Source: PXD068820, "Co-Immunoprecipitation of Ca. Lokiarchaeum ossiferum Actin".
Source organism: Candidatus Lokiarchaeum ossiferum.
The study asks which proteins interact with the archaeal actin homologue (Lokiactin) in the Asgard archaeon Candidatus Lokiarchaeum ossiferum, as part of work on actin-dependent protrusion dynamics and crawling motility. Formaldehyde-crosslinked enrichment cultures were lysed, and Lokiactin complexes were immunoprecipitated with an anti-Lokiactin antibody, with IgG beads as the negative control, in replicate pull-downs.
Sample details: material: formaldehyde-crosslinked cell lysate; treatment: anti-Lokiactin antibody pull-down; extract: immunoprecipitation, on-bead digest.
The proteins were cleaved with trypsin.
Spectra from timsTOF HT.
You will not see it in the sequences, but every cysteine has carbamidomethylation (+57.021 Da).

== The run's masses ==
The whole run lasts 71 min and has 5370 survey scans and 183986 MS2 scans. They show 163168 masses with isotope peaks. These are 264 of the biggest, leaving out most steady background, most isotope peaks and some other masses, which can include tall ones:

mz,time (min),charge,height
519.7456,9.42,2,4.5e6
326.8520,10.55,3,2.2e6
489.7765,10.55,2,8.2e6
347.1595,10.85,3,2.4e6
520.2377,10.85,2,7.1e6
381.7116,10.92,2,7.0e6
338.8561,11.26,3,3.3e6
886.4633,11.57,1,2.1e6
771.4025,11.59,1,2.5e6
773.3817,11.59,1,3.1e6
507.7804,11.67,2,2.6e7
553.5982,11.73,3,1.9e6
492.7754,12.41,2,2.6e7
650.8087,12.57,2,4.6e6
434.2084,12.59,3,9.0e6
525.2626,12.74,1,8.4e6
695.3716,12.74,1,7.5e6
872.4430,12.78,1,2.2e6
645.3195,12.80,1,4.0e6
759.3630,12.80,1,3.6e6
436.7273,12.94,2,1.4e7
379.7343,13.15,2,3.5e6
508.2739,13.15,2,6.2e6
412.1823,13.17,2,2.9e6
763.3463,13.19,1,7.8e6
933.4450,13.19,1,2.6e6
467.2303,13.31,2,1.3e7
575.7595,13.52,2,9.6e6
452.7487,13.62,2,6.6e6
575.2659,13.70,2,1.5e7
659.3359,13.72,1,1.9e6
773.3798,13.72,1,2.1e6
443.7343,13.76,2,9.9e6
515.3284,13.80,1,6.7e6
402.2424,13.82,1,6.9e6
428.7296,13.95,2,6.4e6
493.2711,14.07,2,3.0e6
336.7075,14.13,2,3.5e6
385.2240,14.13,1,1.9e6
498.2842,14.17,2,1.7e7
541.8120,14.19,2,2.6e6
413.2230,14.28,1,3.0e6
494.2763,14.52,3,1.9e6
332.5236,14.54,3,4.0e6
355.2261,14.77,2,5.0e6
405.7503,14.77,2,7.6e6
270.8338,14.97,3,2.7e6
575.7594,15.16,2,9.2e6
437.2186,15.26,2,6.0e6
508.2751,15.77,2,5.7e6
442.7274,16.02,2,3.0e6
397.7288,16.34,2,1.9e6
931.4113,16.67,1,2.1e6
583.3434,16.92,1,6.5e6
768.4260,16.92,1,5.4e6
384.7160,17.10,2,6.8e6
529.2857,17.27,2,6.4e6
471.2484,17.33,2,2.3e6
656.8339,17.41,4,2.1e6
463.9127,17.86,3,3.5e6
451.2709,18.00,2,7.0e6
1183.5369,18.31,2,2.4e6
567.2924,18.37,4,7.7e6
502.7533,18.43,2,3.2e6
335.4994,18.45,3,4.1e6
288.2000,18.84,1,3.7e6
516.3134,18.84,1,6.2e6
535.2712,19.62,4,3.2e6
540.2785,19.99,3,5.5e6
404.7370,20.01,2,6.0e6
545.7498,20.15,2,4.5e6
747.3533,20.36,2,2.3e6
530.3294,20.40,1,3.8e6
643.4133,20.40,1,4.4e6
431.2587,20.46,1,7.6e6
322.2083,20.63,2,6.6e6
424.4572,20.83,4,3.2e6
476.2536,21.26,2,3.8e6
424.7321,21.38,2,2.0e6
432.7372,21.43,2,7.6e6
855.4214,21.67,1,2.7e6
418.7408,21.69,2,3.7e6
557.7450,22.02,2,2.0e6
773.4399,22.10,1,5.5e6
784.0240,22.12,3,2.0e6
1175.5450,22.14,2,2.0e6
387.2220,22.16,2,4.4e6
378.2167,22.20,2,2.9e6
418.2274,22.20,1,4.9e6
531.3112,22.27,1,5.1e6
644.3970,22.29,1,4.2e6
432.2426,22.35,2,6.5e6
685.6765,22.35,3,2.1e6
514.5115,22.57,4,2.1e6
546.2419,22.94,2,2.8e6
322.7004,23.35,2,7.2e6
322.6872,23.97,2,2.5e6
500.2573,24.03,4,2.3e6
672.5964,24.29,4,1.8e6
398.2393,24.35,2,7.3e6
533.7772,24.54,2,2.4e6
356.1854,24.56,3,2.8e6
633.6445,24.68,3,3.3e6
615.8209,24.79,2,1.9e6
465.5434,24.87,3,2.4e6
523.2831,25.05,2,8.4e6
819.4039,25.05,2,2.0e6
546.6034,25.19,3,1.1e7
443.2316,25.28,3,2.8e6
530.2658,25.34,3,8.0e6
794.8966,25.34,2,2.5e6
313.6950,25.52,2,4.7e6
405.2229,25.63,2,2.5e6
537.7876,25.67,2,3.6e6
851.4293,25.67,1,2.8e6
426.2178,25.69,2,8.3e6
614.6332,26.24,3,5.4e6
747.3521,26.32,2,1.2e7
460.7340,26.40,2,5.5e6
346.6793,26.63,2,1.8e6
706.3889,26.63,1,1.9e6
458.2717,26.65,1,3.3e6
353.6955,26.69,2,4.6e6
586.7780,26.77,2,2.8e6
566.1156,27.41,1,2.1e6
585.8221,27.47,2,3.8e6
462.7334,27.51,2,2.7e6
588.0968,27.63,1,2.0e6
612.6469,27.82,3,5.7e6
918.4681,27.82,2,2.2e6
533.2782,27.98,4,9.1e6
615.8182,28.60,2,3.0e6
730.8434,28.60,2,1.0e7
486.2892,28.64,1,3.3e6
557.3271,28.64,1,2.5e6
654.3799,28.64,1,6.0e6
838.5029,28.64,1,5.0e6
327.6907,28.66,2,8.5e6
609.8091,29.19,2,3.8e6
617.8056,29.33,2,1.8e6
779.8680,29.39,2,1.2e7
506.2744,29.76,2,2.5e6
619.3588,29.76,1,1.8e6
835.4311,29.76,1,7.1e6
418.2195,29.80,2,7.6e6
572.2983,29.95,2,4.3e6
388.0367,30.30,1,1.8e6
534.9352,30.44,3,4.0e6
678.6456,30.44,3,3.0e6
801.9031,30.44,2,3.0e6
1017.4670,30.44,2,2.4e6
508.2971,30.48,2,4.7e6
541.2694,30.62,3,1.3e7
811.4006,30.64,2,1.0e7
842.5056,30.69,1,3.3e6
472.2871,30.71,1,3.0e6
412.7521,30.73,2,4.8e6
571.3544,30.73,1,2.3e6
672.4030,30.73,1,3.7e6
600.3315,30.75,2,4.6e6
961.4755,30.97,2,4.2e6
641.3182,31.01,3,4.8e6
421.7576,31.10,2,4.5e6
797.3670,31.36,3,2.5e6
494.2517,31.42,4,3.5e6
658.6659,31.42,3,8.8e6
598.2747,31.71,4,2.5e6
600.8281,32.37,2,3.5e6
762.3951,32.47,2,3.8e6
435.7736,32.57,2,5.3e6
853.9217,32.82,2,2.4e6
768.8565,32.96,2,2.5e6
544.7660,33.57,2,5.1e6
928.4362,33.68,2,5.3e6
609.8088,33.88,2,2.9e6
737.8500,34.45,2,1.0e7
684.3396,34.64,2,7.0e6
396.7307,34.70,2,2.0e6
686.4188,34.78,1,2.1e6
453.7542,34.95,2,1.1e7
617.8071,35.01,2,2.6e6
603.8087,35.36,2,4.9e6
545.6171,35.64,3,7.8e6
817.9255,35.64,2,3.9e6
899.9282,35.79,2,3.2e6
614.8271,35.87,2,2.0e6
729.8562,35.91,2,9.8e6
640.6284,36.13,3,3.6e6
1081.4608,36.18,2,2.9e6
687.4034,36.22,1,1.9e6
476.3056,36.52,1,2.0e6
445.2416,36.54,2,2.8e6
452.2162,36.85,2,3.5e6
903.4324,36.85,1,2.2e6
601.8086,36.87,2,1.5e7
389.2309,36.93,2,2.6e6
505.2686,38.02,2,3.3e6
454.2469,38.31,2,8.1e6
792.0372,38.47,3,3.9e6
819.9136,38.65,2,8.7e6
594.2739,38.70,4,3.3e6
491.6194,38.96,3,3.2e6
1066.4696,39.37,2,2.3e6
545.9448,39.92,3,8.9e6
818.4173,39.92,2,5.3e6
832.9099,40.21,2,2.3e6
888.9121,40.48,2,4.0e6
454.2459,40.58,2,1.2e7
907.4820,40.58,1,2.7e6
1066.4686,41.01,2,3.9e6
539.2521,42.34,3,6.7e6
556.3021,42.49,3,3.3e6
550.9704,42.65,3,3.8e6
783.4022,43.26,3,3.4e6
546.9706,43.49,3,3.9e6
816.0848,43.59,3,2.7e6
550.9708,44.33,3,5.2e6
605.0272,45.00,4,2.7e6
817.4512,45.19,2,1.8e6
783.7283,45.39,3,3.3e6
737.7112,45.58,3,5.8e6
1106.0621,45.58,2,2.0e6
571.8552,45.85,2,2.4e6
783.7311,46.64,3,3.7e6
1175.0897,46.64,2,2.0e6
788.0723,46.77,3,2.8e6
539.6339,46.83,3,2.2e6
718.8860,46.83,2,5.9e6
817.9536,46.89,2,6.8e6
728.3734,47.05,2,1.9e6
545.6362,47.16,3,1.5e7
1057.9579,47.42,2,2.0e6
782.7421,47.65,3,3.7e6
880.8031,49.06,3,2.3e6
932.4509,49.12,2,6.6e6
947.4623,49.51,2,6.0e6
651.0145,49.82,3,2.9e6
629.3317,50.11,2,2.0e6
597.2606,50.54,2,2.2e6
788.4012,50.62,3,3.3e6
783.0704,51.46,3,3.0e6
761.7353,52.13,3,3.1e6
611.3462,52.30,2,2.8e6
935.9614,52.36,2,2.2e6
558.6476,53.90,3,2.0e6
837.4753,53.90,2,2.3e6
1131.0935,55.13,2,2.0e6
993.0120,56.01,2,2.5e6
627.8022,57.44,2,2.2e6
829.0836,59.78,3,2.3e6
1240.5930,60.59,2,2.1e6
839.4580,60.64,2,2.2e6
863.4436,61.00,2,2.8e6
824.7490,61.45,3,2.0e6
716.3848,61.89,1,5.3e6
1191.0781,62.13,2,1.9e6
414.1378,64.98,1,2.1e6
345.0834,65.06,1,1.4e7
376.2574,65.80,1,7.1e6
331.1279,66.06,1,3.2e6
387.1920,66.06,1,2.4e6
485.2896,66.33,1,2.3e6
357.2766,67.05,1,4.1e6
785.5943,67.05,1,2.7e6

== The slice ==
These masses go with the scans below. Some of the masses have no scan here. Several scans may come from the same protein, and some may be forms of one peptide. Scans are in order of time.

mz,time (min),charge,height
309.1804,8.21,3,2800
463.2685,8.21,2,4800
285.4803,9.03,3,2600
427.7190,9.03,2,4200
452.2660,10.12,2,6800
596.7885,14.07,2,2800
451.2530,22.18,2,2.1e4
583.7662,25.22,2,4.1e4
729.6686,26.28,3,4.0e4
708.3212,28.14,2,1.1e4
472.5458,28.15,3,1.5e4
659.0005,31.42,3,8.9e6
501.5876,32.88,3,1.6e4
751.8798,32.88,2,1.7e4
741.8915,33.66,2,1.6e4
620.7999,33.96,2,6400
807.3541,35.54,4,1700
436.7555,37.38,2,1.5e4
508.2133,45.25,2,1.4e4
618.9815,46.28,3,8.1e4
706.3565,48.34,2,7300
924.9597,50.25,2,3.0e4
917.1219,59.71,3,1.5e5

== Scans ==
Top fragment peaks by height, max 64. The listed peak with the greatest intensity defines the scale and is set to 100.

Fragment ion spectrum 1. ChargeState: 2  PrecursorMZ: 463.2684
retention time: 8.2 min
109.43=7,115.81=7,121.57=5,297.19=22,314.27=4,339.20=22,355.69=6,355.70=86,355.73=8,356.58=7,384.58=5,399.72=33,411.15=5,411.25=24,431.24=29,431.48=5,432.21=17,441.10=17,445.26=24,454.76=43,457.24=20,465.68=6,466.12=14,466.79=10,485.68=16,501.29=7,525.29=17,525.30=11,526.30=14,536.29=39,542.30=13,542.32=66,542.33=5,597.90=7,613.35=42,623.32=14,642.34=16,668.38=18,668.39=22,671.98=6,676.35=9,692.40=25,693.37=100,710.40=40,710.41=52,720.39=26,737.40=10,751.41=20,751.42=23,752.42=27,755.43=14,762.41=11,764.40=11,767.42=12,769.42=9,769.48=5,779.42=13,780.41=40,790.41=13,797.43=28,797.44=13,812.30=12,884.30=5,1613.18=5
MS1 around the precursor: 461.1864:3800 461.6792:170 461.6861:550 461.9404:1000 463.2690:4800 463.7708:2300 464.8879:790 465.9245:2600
Possible identities:
- KSPAPNRR	90%
Source protein: Ribonuclease PH (NEF87_002550, A0ABY6HS78)
Peak labels: 355.70 (y6²⁺) | 445.26 (y3) | 454.76 (precursor-NH3²⁺) | 525.29 (y4-NH3) | 542.32 (y4) | 613.35 (y5) | 693.37 (y6-NH3) | 710.41 (y6) | 751.42 (b7) | 779.42 (y7-H2O) | 780.41 (y7-NH3) | 797.44 (y7)

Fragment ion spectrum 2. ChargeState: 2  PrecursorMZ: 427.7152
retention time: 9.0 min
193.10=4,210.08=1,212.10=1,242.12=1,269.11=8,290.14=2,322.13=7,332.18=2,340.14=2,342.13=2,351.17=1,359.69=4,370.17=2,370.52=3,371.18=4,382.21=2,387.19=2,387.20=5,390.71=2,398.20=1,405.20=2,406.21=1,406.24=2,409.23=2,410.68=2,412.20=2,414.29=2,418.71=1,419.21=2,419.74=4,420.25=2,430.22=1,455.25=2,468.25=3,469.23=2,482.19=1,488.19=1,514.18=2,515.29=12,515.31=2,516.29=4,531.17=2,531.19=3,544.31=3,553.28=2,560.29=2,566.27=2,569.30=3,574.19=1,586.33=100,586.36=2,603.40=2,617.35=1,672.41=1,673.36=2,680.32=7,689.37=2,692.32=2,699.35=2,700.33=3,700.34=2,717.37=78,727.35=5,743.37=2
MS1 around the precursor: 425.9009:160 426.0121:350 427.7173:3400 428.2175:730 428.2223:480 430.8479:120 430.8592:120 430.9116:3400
Possible identities:
- HMAKPDR	99%
Source protein: Ribonuclease PH (NEF87_002550, A0ABY6HS78)
Peak labels: 269.11 (b2) | 290.14 (y2) | 322.13 (b3-H2O) | 340.14 (b3) | 370.17 (y3-NH3) | 418.71 (precursor-H2O²⁺) | 515.29 (y4) | 569.30 (y5-NH3) | 586.33 (y5) | 680.32 (b6) | 699.35 (y6-H2O) | 700.34 (y6-NH3) | 717.37 (y6)

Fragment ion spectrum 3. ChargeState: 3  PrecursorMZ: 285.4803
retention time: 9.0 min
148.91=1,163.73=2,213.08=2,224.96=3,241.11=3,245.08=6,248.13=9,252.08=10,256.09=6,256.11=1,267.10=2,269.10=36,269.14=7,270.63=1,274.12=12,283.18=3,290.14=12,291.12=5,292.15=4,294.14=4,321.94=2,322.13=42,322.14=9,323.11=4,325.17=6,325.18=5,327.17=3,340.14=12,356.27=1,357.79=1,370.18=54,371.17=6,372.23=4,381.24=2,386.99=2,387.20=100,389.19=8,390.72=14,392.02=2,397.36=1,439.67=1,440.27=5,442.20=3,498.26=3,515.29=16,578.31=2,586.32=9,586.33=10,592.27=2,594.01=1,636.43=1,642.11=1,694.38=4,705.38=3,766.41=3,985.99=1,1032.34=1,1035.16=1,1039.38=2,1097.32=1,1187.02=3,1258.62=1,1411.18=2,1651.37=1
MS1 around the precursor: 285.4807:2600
Same neutral mass as scan 2, at another charge and at about the same time. Recurring here: scan 2's b2, b3, y2, y4 and y5.
Possible identities:
- HMAKPDR	95%
Source protein: Ribonuclease PH (NEF87_002550, A0ABY6HS78)
Peak labels: 241.11 (a2) | 269.10 (b2) | 290.14 (y2) | 322.13 (b3-H2O) | 340.14 (b3) | 370.18 (y3-NH3) | 387.20 (y3) | 498.26 (y4-NH3) | 515.29 (y4) | 586.33 (y5)

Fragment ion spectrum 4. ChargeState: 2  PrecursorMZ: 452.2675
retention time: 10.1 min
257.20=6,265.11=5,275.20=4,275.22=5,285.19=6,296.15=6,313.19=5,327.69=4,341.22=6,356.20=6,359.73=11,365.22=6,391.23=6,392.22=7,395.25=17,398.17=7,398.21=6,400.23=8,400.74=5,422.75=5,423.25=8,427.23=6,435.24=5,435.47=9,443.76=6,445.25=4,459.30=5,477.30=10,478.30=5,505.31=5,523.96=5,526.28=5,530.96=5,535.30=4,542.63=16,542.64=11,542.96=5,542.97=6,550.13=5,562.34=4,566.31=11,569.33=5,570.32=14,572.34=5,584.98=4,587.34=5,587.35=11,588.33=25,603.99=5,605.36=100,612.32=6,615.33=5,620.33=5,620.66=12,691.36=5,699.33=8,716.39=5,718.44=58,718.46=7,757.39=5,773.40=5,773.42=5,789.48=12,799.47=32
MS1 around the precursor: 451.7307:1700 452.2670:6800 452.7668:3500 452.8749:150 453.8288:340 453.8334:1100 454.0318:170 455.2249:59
Possible identities:
- NAIQTTKK	98%
Source protein: Transcription factor CBF/NF-Y/archaeal histone domain-containing protein (NEF87_003938, A0ABY6HVU2)
Peak labels: 257.20 (y2-H2O) | 275.20 (y2) | 313.19 (internal-AIQ) | 359.73 (y6²⁺) | 395.25 (y7²⁺) | 427.23 (b4) | 459.30 (y4-H2O) | 477.30 (y4) | 587.35 (y5-H2O) | 588.33 (y5-NH3) | 605.36 (y5) | 718.44 (y6) | 789.48 (y7)

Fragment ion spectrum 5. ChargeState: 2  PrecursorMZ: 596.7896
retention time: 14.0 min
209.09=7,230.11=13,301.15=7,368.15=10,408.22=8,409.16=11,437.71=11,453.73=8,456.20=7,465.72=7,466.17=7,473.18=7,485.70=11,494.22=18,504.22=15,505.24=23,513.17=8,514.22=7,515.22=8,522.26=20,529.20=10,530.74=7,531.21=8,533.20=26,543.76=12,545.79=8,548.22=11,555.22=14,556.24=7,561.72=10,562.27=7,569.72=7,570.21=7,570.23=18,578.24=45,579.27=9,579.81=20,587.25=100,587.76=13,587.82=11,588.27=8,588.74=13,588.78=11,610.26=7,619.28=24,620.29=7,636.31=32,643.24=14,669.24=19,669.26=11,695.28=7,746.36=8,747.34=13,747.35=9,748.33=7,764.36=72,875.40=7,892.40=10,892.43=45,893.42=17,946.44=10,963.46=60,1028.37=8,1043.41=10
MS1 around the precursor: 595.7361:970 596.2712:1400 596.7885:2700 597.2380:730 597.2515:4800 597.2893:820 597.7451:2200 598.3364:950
Possible identities: unassigned

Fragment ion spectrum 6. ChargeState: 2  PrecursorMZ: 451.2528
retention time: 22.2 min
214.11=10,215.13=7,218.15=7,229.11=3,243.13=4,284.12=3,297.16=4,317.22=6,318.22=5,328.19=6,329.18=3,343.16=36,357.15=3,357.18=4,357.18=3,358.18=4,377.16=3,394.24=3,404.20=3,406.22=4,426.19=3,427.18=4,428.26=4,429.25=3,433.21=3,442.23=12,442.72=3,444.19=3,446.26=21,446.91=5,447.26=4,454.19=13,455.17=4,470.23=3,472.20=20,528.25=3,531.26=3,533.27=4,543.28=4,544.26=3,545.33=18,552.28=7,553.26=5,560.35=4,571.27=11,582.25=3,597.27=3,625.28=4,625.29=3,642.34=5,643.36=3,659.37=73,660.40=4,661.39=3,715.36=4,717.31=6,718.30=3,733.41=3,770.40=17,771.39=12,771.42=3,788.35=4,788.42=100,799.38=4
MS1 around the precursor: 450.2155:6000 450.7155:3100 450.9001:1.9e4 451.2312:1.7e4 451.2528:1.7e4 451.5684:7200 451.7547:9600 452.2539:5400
Possible identities:
- IENVEVAK	99%
Source protein: Ribonuclease PH (NEF87_002550, A0ABY6HS78)
Peak labels: 218.15 (y2) | 243.13 (b2) | 317.22 (y3) | 328.19 (internal-VEV) | 329.18 (a3) | 343.16 (internal-ENV) | 357.18 (b3) | 442.23 (internal-NVEV) | 446.26 (y4) | 472.20 (internal-ENVE) | 545.33 (y5) | 642.34 (y6-NH3) | 659.37 (y6) | 770.40 (y7-H2O) | 771.39 (y7-NH3) | 788.42 (y7)

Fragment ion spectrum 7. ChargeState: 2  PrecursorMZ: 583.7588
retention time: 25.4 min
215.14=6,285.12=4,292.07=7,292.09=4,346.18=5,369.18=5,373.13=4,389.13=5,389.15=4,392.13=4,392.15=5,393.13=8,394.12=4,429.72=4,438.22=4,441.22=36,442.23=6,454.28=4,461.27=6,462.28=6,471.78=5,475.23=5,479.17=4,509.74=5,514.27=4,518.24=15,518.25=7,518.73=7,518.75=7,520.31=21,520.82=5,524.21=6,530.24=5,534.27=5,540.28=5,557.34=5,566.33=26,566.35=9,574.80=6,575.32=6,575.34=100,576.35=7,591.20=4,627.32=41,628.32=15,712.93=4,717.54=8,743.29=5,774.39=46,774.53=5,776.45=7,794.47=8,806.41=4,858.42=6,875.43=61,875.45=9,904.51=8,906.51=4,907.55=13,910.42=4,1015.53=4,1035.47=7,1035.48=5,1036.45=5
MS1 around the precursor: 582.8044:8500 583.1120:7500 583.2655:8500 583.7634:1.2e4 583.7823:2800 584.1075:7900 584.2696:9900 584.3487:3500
Possible identities:
- MCTFSVHER	99%
Source protein: Ribonuclease PH (NEF87_002550, A0ABY6HS78)
Peak labels: 393.13 (b3) | 438.22 (y7²⁺) | 441.22 (y3) | 518.24 (y8²⁺) | 540.28 (y4) | 627.32 (y5) | 774.39 (y6) | 858.42 (y7-NH3) | 875.43 (y7) | 1035.47 (y8)

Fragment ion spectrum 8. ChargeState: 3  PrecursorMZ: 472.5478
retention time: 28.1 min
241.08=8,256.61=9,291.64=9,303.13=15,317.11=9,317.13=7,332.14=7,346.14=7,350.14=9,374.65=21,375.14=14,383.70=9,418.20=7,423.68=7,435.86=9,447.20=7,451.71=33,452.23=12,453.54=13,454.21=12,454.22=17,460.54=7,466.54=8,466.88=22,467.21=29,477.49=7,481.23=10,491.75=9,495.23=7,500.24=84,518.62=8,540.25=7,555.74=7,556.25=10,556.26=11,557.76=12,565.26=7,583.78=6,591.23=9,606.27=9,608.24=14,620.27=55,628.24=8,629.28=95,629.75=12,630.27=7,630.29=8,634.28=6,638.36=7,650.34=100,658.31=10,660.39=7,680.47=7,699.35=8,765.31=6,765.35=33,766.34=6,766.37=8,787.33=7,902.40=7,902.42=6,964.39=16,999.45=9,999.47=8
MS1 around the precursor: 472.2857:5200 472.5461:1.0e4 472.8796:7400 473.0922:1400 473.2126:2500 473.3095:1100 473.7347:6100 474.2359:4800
Possible identities:
- GTEEPHDPVCFK	99%
Source protein: Ribonuclease PH (NEF87_002550, A0ABY6HS78)
Peak labels: 317.13 (b6-H2O²⁺) | 374.65 (b7-H2O²⁺) | 447.20 (internal-PHDP) | 451.71 (y7²⁺) | 453.54 (y11³⁺) | 454.22 (y3) | 466.54 (precursor-H2O³⁺) | 466.88 (precursor-NH3³⁺) | 467.21 (precursor-NH3³⁺ M+1) | 500.24 (y8²⁺) | 555.74 (y9-H2O²⁺) | 556.25 (y9-NH3²⁺) | 620.27 (y10-H2O²⁺) | 629.28 (y10²⁺) | 650.34 (y5) | 765.35 (y6) | 902.42 (y7) | 999.47 (y8)

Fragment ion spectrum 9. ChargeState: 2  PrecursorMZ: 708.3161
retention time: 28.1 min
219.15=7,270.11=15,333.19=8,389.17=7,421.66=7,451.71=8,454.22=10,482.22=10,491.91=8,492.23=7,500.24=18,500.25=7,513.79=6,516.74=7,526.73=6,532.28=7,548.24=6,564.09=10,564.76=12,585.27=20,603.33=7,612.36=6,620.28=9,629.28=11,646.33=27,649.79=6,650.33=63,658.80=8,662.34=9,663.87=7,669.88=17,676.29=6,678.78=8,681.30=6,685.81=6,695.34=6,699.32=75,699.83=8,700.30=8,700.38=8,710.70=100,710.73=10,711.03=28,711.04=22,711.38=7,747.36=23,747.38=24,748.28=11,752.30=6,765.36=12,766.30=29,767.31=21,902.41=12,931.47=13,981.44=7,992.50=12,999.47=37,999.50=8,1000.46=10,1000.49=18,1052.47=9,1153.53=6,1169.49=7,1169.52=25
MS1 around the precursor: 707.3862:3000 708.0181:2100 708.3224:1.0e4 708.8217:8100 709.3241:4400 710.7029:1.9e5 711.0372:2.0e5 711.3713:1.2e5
The same neutral mass as scan 8, at another charge and at about the same time. Shared peaks include that scan's y3, y5, y6, y7, y7²⁺, y8, y8²⁺ and y10²⁺.
Possible identities:
- GTEEPHDPVCFK	99%
Source protein: Ribonuclease PH (NEF87_002550, A0ABY6HS78)
Peak labels: 270.11 (b3-H2O) | 451.71 (y7²⁺) | 454.22 (y3) | 500.24 (y8²⁺) | 564.76 (y9²⁺) | 620.28 (y10-H2O²⁺) | 629.28 (y10²⁺) | 650.33 (y5) | 699.32 (precursor-H2O²⁺) | 747.36 (y6-H2O) | 748.28 (b7-H2O) | 765.36 (y6) | 766.30 (b7) | 902.41 (y7) | 999.47 (y8)

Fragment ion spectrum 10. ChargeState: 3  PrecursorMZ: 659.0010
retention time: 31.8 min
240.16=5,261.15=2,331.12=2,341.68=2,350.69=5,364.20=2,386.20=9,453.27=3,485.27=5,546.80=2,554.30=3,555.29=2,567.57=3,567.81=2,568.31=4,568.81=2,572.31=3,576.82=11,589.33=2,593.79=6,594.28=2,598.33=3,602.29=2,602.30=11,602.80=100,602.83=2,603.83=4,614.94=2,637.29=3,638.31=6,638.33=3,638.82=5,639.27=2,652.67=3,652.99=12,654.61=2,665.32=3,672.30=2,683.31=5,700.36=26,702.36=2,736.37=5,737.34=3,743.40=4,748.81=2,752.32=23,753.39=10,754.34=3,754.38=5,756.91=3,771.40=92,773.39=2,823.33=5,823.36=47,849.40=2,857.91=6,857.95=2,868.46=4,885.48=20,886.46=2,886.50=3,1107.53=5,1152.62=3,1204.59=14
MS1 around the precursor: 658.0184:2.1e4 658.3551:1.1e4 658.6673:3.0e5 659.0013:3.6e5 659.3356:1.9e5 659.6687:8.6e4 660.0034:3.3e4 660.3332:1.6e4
Possible identities: unknown

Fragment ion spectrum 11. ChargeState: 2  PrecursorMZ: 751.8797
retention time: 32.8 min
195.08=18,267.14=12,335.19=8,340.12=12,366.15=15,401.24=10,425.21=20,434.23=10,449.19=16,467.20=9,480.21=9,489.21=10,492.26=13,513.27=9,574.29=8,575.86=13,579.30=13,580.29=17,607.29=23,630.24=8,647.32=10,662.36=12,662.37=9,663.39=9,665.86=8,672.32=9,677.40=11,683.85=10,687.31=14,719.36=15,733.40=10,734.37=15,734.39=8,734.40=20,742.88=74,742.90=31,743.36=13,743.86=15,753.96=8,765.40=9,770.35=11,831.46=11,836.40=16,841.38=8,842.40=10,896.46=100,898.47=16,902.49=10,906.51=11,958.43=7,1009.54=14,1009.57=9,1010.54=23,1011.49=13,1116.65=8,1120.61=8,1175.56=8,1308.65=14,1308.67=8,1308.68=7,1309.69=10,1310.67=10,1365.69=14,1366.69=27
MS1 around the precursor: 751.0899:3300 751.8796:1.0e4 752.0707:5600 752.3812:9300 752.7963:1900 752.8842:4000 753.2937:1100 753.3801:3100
Possible identities:
- HGGNQIYAAVYGPR	99%
Source protein: Ribonuclease PH (NEF87_002550, A0ABY6HS78)
Peak labels: 366.15 (b4) | 492.26 (y4) | 574.29 (y5-NH3) | 579.30 (a6) | 607.29 (b6) | 662.36 (y6) | 733.40 (y7) | 742.88 (precursor-H2O²⁺) | 743.36 (precursor-NH3²⁺) | 743.86 (precursor-NH3²⁺ M+1) | 770.35 (b7) | 841.38 (b8) | 896.46 (y8) | 1009.54 (y9) | 1011.49 (b10) | 1308.67 (y12) | 1365.69 (y13)

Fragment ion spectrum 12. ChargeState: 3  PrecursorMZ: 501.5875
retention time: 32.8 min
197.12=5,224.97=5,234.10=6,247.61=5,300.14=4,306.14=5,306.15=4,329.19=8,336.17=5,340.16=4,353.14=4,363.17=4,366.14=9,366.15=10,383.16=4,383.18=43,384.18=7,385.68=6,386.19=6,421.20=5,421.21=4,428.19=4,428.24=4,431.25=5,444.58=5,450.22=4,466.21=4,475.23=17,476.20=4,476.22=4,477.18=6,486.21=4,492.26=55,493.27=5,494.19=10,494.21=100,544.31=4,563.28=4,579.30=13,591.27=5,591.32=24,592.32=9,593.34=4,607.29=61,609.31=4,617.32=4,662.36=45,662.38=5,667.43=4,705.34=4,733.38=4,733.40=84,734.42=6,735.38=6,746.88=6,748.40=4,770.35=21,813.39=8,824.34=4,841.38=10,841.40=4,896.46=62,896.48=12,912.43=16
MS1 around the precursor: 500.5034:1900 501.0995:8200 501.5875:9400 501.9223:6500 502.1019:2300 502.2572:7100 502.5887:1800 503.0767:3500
Same neutral mass as scan 11, at another charge and at about the same time. The peaks in common include that scan's b4, b6, b7, b8, y4, y6, y7 and y8.
Possible identities:
- HGGNQIYAAVYGPR	99%
Source protein: Ribonuclease PH (NEF87_002550, A0ABY6HS78)
Peak labels: 234.10 (b3-H2O) | 247.61 (b5²⁺) | 306.15 (internal-YAA) | 329.19 (y3) | 366.15 (b4) | 385.68 (b7²⁺) | 421.20 (b8²⁺) | 475.23 (y4-NH3) | 476.20 (b5-H2O) | 477.18 (b5-NH3) | 492.26 (y4) | 494.21 (b5) | 579.30 (a6) | 591.32 (y5) | 607.29 (b6) | 662.36 (y6) | 733.40 (y7) | 770.35 (b7) | 841.40 (b8) | 896.46 (y8) | 912.43 (b9)

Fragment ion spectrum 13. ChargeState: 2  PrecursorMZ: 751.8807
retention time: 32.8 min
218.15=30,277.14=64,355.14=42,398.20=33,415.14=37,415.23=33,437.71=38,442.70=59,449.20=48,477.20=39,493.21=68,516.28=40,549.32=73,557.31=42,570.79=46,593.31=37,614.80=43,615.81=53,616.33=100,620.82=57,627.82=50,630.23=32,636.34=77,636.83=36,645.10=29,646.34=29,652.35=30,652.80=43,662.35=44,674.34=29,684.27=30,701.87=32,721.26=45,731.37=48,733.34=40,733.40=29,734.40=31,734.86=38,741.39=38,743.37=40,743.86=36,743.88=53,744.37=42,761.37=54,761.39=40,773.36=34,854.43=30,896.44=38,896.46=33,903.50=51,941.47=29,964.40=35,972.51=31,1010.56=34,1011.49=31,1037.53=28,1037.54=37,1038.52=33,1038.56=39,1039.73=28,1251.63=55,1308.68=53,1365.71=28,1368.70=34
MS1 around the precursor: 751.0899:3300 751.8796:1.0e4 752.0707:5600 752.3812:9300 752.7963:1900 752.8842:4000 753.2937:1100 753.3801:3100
Same precursor as scan 11 and at about the same time. Shared peaks include scan 11's b10, y6, y7, y8, y12 and y13.
Possible identities:
- HGGNQIYAAVYGPR	90%
Source protein: Ribonuclease PH (NEF87_002550, A0ABY6HS78)
Peak labels: 662.35 (y6) | 733.40 (y7) | 743.37 (precursor-NH3²⁺) | 896.46 (y8) | 1011.49 (b10) | 1251.63 (y11) | 1308.68 (y12) | 1365.71 (y13)

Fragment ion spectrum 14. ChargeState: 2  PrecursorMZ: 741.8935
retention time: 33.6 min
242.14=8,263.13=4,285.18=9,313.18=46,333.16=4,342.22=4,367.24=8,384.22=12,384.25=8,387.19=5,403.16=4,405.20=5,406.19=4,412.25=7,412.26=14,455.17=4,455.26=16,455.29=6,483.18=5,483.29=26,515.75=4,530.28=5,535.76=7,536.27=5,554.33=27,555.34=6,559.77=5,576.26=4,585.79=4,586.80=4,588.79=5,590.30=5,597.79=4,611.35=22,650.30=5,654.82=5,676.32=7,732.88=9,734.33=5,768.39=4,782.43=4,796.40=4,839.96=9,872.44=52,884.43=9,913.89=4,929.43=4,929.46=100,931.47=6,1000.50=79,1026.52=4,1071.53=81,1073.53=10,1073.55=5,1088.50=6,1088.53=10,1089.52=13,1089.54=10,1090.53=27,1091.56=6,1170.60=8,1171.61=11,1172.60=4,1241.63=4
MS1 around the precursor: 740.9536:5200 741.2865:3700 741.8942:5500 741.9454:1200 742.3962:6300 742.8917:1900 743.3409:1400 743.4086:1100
Possible identities: unidentified

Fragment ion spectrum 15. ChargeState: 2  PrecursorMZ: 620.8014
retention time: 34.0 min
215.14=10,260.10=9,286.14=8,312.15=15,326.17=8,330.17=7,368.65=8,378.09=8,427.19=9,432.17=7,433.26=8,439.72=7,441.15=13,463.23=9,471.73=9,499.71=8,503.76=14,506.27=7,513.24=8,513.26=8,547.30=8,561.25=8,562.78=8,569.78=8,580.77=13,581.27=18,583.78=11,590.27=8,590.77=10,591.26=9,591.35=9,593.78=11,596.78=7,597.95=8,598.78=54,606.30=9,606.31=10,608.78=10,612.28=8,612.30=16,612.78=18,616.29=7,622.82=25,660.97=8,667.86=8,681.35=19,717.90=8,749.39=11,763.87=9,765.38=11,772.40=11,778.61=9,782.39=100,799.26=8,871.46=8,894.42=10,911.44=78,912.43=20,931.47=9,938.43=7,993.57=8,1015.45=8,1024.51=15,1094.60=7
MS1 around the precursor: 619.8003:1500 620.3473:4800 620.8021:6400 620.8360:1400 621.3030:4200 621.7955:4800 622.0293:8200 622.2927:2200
Possible identities:
- ESLETEEYLK	80%
Source protein: Amidase (NEF87_003826, A0ABY6HVX6), if the peptide is right
Peak labels: 330.17 (b3) | 503.76 (y8-H2O²⁺) | 612.28 (precursor-NH3²⁺) | 681.35 (y5) | 765.38 (y6-NH3) | 782.39 (y6) | 894.42 (y7-NH3) | 911.44 (y7) | 1024.51 (y8)

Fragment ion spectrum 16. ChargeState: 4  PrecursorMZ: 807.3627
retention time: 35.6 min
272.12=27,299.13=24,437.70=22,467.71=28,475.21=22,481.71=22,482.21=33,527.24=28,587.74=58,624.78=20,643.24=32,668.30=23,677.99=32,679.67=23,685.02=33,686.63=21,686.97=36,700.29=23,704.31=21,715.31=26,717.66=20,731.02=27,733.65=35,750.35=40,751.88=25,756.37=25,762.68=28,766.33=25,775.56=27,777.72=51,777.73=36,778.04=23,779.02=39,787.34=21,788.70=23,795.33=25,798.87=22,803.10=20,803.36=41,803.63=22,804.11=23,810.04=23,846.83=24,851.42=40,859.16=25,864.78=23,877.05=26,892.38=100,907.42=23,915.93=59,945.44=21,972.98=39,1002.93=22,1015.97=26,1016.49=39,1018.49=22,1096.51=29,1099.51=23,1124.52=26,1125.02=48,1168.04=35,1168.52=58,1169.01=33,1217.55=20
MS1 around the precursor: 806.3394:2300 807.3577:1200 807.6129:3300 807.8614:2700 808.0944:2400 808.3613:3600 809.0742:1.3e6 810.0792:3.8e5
Possible identities:
- KTNDSCSVSGCSLEGSHHLAASNLDGYMTK	90%
Source protein: Uncharacterized protein (NEF87_002747, A0ABY6HVS5)
Peak labels: 437.70 (b8-H2O²⁺) | 481.71 (b9-NH3²⁺) | 733.65 (b21³⁺) | 762.68 (b22³⁺) | 779.02 (y22³⁺) | 803.10 (precursor-NH3⁴⁺) | 851.42 (y16²⁺) | 892.38 (b8) | 907.42 (y17-NH3²⁺) | 915.93 (y17²⁺) | 1015.97 (y19²⁺) | 1099.51 (y10) | 1124.52 (y21²⁺) | 1125.02 (y21²⁺ M+1) | 1168.04 (y22²⁺) | 1217.55 (y23²⁺)

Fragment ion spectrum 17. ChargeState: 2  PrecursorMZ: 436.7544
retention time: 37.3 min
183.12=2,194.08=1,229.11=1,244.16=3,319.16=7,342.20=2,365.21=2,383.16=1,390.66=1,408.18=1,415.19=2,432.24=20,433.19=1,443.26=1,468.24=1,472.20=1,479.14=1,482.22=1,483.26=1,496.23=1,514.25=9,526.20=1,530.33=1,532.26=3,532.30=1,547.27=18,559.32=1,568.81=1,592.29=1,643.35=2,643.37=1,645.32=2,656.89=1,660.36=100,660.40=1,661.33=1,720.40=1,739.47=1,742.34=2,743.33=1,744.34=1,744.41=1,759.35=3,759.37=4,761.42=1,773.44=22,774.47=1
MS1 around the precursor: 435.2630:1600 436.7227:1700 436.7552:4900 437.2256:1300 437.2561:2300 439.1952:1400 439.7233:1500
Possible identities:
- VILDLGDK	99%
Source protein: Ribonuclease PH (NEF87_002550, A0ABY6HS78)
Peak labels: 319.16 (y3) | 342.20 (internal-ILD) | 432.24 (y4) | 547.27 (y5) | 660.36 (y6) | 773.44 (y7)

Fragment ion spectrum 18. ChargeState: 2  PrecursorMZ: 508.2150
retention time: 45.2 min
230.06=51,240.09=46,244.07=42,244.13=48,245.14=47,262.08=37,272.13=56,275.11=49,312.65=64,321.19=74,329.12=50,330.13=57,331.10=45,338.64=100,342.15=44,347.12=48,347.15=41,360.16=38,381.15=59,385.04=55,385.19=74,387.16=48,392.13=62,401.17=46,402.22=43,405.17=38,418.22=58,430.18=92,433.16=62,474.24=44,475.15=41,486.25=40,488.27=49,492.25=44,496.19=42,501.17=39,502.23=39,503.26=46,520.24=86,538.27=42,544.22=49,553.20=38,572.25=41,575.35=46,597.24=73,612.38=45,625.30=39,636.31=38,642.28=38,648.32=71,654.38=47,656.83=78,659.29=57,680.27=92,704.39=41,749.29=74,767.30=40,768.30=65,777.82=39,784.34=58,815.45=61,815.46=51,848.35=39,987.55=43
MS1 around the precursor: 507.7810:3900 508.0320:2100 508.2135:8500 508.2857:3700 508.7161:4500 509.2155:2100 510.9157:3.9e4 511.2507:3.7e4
Possible identities:
- GDVFTCSVM	98%
Peak labels: 244.13 (a3) | 272.13 (b3) | 492.25 (a5) | 496.19 (y4) | 502.23 (b5-H2O) | 520.24 (b5) | 597.24 (y5) | 680.27 (b6) | 749.29 (b7-H2O) | 767.30 (b7) | 848.35 (b8-H2O)

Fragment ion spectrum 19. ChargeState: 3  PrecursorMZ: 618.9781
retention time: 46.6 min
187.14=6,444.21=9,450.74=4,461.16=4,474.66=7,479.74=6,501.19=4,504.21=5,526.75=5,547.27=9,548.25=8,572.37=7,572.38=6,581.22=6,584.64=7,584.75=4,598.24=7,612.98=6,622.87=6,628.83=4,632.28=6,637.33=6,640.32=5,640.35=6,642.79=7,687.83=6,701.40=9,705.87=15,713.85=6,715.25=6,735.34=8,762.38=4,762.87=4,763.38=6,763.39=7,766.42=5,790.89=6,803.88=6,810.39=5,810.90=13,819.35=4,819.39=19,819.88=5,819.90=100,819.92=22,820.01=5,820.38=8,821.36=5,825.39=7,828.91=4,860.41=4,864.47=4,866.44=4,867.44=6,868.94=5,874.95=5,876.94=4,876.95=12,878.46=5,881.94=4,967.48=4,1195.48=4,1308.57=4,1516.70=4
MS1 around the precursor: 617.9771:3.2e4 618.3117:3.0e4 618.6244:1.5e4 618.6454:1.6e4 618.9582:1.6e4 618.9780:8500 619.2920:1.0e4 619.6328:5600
Possible identities: no confident match

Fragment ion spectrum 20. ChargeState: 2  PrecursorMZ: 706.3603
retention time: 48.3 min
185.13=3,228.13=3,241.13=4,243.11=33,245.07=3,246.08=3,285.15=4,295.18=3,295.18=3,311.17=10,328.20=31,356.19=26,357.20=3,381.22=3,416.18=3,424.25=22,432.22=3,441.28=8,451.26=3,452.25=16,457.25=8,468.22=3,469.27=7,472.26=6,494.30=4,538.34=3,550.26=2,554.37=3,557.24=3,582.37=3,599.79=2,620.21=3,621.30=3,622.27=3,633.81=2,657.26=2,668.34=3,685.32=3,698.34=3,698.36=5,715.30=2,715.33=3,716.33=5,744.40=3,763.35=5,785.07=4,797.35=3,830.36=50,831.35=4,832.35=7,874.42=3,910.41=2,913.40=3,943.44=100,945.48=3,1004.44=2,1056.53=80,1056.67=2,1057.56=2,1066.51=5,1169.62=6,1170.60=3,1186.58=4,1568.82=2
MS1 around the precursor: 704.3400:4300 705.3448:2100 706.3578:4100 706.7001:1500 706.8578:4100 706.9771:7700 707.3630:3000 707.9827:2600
Possible identities:
- AGNIILDEEYFK	99%
Source protein: 2-succinyl-6-hydroxy-2, 4-cyclohexadiene-1-carboxylate synthase (NEF87_004572, A0ABY6HXN9)
Peak labels: 243.11 (b3) | 328.20 (a4) | 356.19 (b4) | 441.28 (a5) | 451.26 (b5-H2O) | 452.25 (b5-NH3) | 457.25 (y3) | 469.27 (b5) | 582.37 (b6) | 633.81 (y10-NH3²⁺) | 715.33 (y5) | 830.36 (y6) | 943.44 (y7) | 1056.53 (y8) | 1169.62 (y9)

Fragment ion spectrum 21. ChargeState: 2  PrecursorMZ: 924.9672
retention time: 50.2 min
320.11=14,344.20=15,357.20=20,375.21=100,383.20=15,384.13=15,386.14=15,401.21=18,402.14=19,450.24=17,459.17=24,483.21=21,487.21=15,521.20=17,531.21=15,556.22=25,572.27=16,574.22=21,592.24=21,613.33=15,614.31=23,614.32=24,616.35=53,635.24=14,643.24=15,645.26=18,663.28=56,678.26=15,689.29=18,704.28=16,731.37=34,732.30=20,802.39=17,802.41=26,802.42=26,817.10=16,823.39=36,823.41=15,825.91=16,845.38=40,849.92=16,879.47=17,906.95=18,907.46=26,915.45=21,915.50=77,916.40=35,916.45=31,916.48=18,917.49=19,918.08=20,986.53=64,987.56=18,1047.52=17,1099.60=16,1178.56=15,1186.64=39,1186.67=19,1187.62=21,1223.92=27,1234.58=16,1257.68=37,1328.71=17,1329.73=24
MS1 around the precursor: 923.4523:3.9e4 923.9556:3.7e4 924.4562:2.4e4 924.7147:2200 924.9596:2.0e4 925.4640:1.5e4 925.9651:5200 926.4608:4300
Possible identities:
- CASTTAASLALADAGIPMK	99%
Source protein: Ribonuclease PH (NEF87_002550, A0ABY6HS78)
Peak labels: 375.21 (y3) | 402.14 (b4-H2O) | 521.20 (b5) | 574.22 (b6-H2O) | 592.24 (b6) | 616.35 (y6) | 645.26 (b7-H2O) | 663.28 (b7) | 731.37 (y7) | 732.30 (b8-H2O) | 802.41 (y8) | 845.38 (b9-H2O) | 915.50 (y9) | 916.40 (b10-H2O) | 916.45 (precursor-NH3²⁺) | 986.53 (y10) | 1047.52 (b11) | 1099.60 (y11) | 1186.64 (y12) | 1257.68 (y13) | 1328.71 (y14)

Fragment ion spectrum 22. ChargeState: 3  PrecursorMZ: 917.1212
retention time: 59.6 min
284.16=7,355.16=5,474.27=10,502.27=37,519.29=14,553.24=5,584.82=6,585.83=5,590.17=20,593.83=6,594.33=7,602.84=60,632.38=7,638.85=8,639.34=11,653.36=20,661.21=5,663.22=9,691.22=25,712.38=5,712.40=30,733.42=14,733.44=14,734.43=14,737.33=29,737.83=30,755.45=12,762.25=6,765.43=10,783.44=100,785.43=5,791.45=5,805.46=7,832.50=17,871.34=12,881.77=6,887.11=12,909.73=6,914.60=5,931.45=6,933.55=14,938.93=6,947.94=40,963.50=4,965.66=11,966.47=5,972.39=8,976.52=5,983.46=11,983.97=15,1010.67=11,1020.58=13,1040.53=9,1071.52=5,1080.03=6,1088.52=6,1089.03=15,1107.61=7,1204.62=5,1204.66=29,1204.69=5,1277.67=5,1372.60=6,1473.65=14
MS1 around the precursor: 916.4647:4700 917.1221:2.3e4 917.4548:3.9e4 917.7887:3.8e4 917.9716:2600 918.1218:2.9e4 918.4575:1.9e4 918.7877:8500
Possible identities: unidentified

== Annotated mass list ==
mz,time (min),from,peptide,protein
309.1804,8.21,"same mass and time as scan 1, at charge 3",KSPAPNRR,Ribonuclease PH (A0ABY6HS78)
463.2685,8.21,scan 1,KSPAPNRR,Ribonuclease PH (A0ABY6HS78)
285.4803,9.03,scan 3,HMAKPDR,Ribonuclease PH (A0ABY6HS78)
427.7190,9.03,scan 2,HMAKPDR,Ribonuclease PH (A0ABY6HS78)
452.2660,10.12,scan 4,NAIQTTKK,Transcription factor CBF/NF-Y/archaeal histone domain-containing protein (A0ABY6HVU2)
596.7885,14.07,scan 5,no label,-
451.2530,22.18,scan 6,IENVEVAK,Ribonuclease PH (A0ABY6HS78)
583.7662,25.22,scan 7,MCTFSVHER,Ribonuclease PH (A0ABY6HS78)
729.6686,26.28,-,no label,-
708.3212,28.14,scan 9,GTEEPHDPVCFK,Ribonuclease PH (A0ABY6HS78)
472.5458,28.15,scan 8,GTEEPHDPVCFK,Ribonuclease PH (A0ABY6HS78)
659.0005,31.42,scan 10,no label,-
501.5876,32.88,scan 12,HGGNQIYAAVYGPR,Ribonuclease PH (A0ABY6HS78)
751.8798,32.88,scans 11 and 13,HGGNQIYAAVYGPR,Ribonuclease PH (A0ABY6HS78)
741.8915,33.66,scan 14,no label,-
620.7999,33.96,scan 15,ESLETEEYLK (uncertain),"Amidase (A0ABY6HVX6), if the peptide is right"
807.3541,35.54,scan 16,KTNDSCSVSGCSLEGSHHLAASNLDGYMTK,Uncharacterized protein (A0ABY6HVS5)
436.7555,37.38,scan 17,VILDLGDK,Ribonuclease PH (A0ABY6HS78)
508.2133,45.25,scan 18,GDVFTCSVM,-
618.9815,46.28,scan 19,no label,-
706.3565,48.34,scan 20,AGNIILDEEYFK,"2-succinyl-6-hydroxy-2, 4-cyclohexadiene-1-carboxylate synthase (A0ABY6HXN9)"
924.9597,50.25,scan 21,CASTTAASLALADAGIPMK,Ribonuclease PH (A0ABY6HS78)
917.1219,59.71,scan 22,no label,-

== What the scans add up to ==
- Scans 1, 2, 3, 6, 7, 8, 9, 11, 12, 13, 17 and 21: 8 peptides of Ribonuclease PH (NEF87_002550, A0ABY6HS78). These scans cover residues 6-17, 52-65, 71-77, 86-102, 143-161, 176-183 and 252-259 of its 322 residues.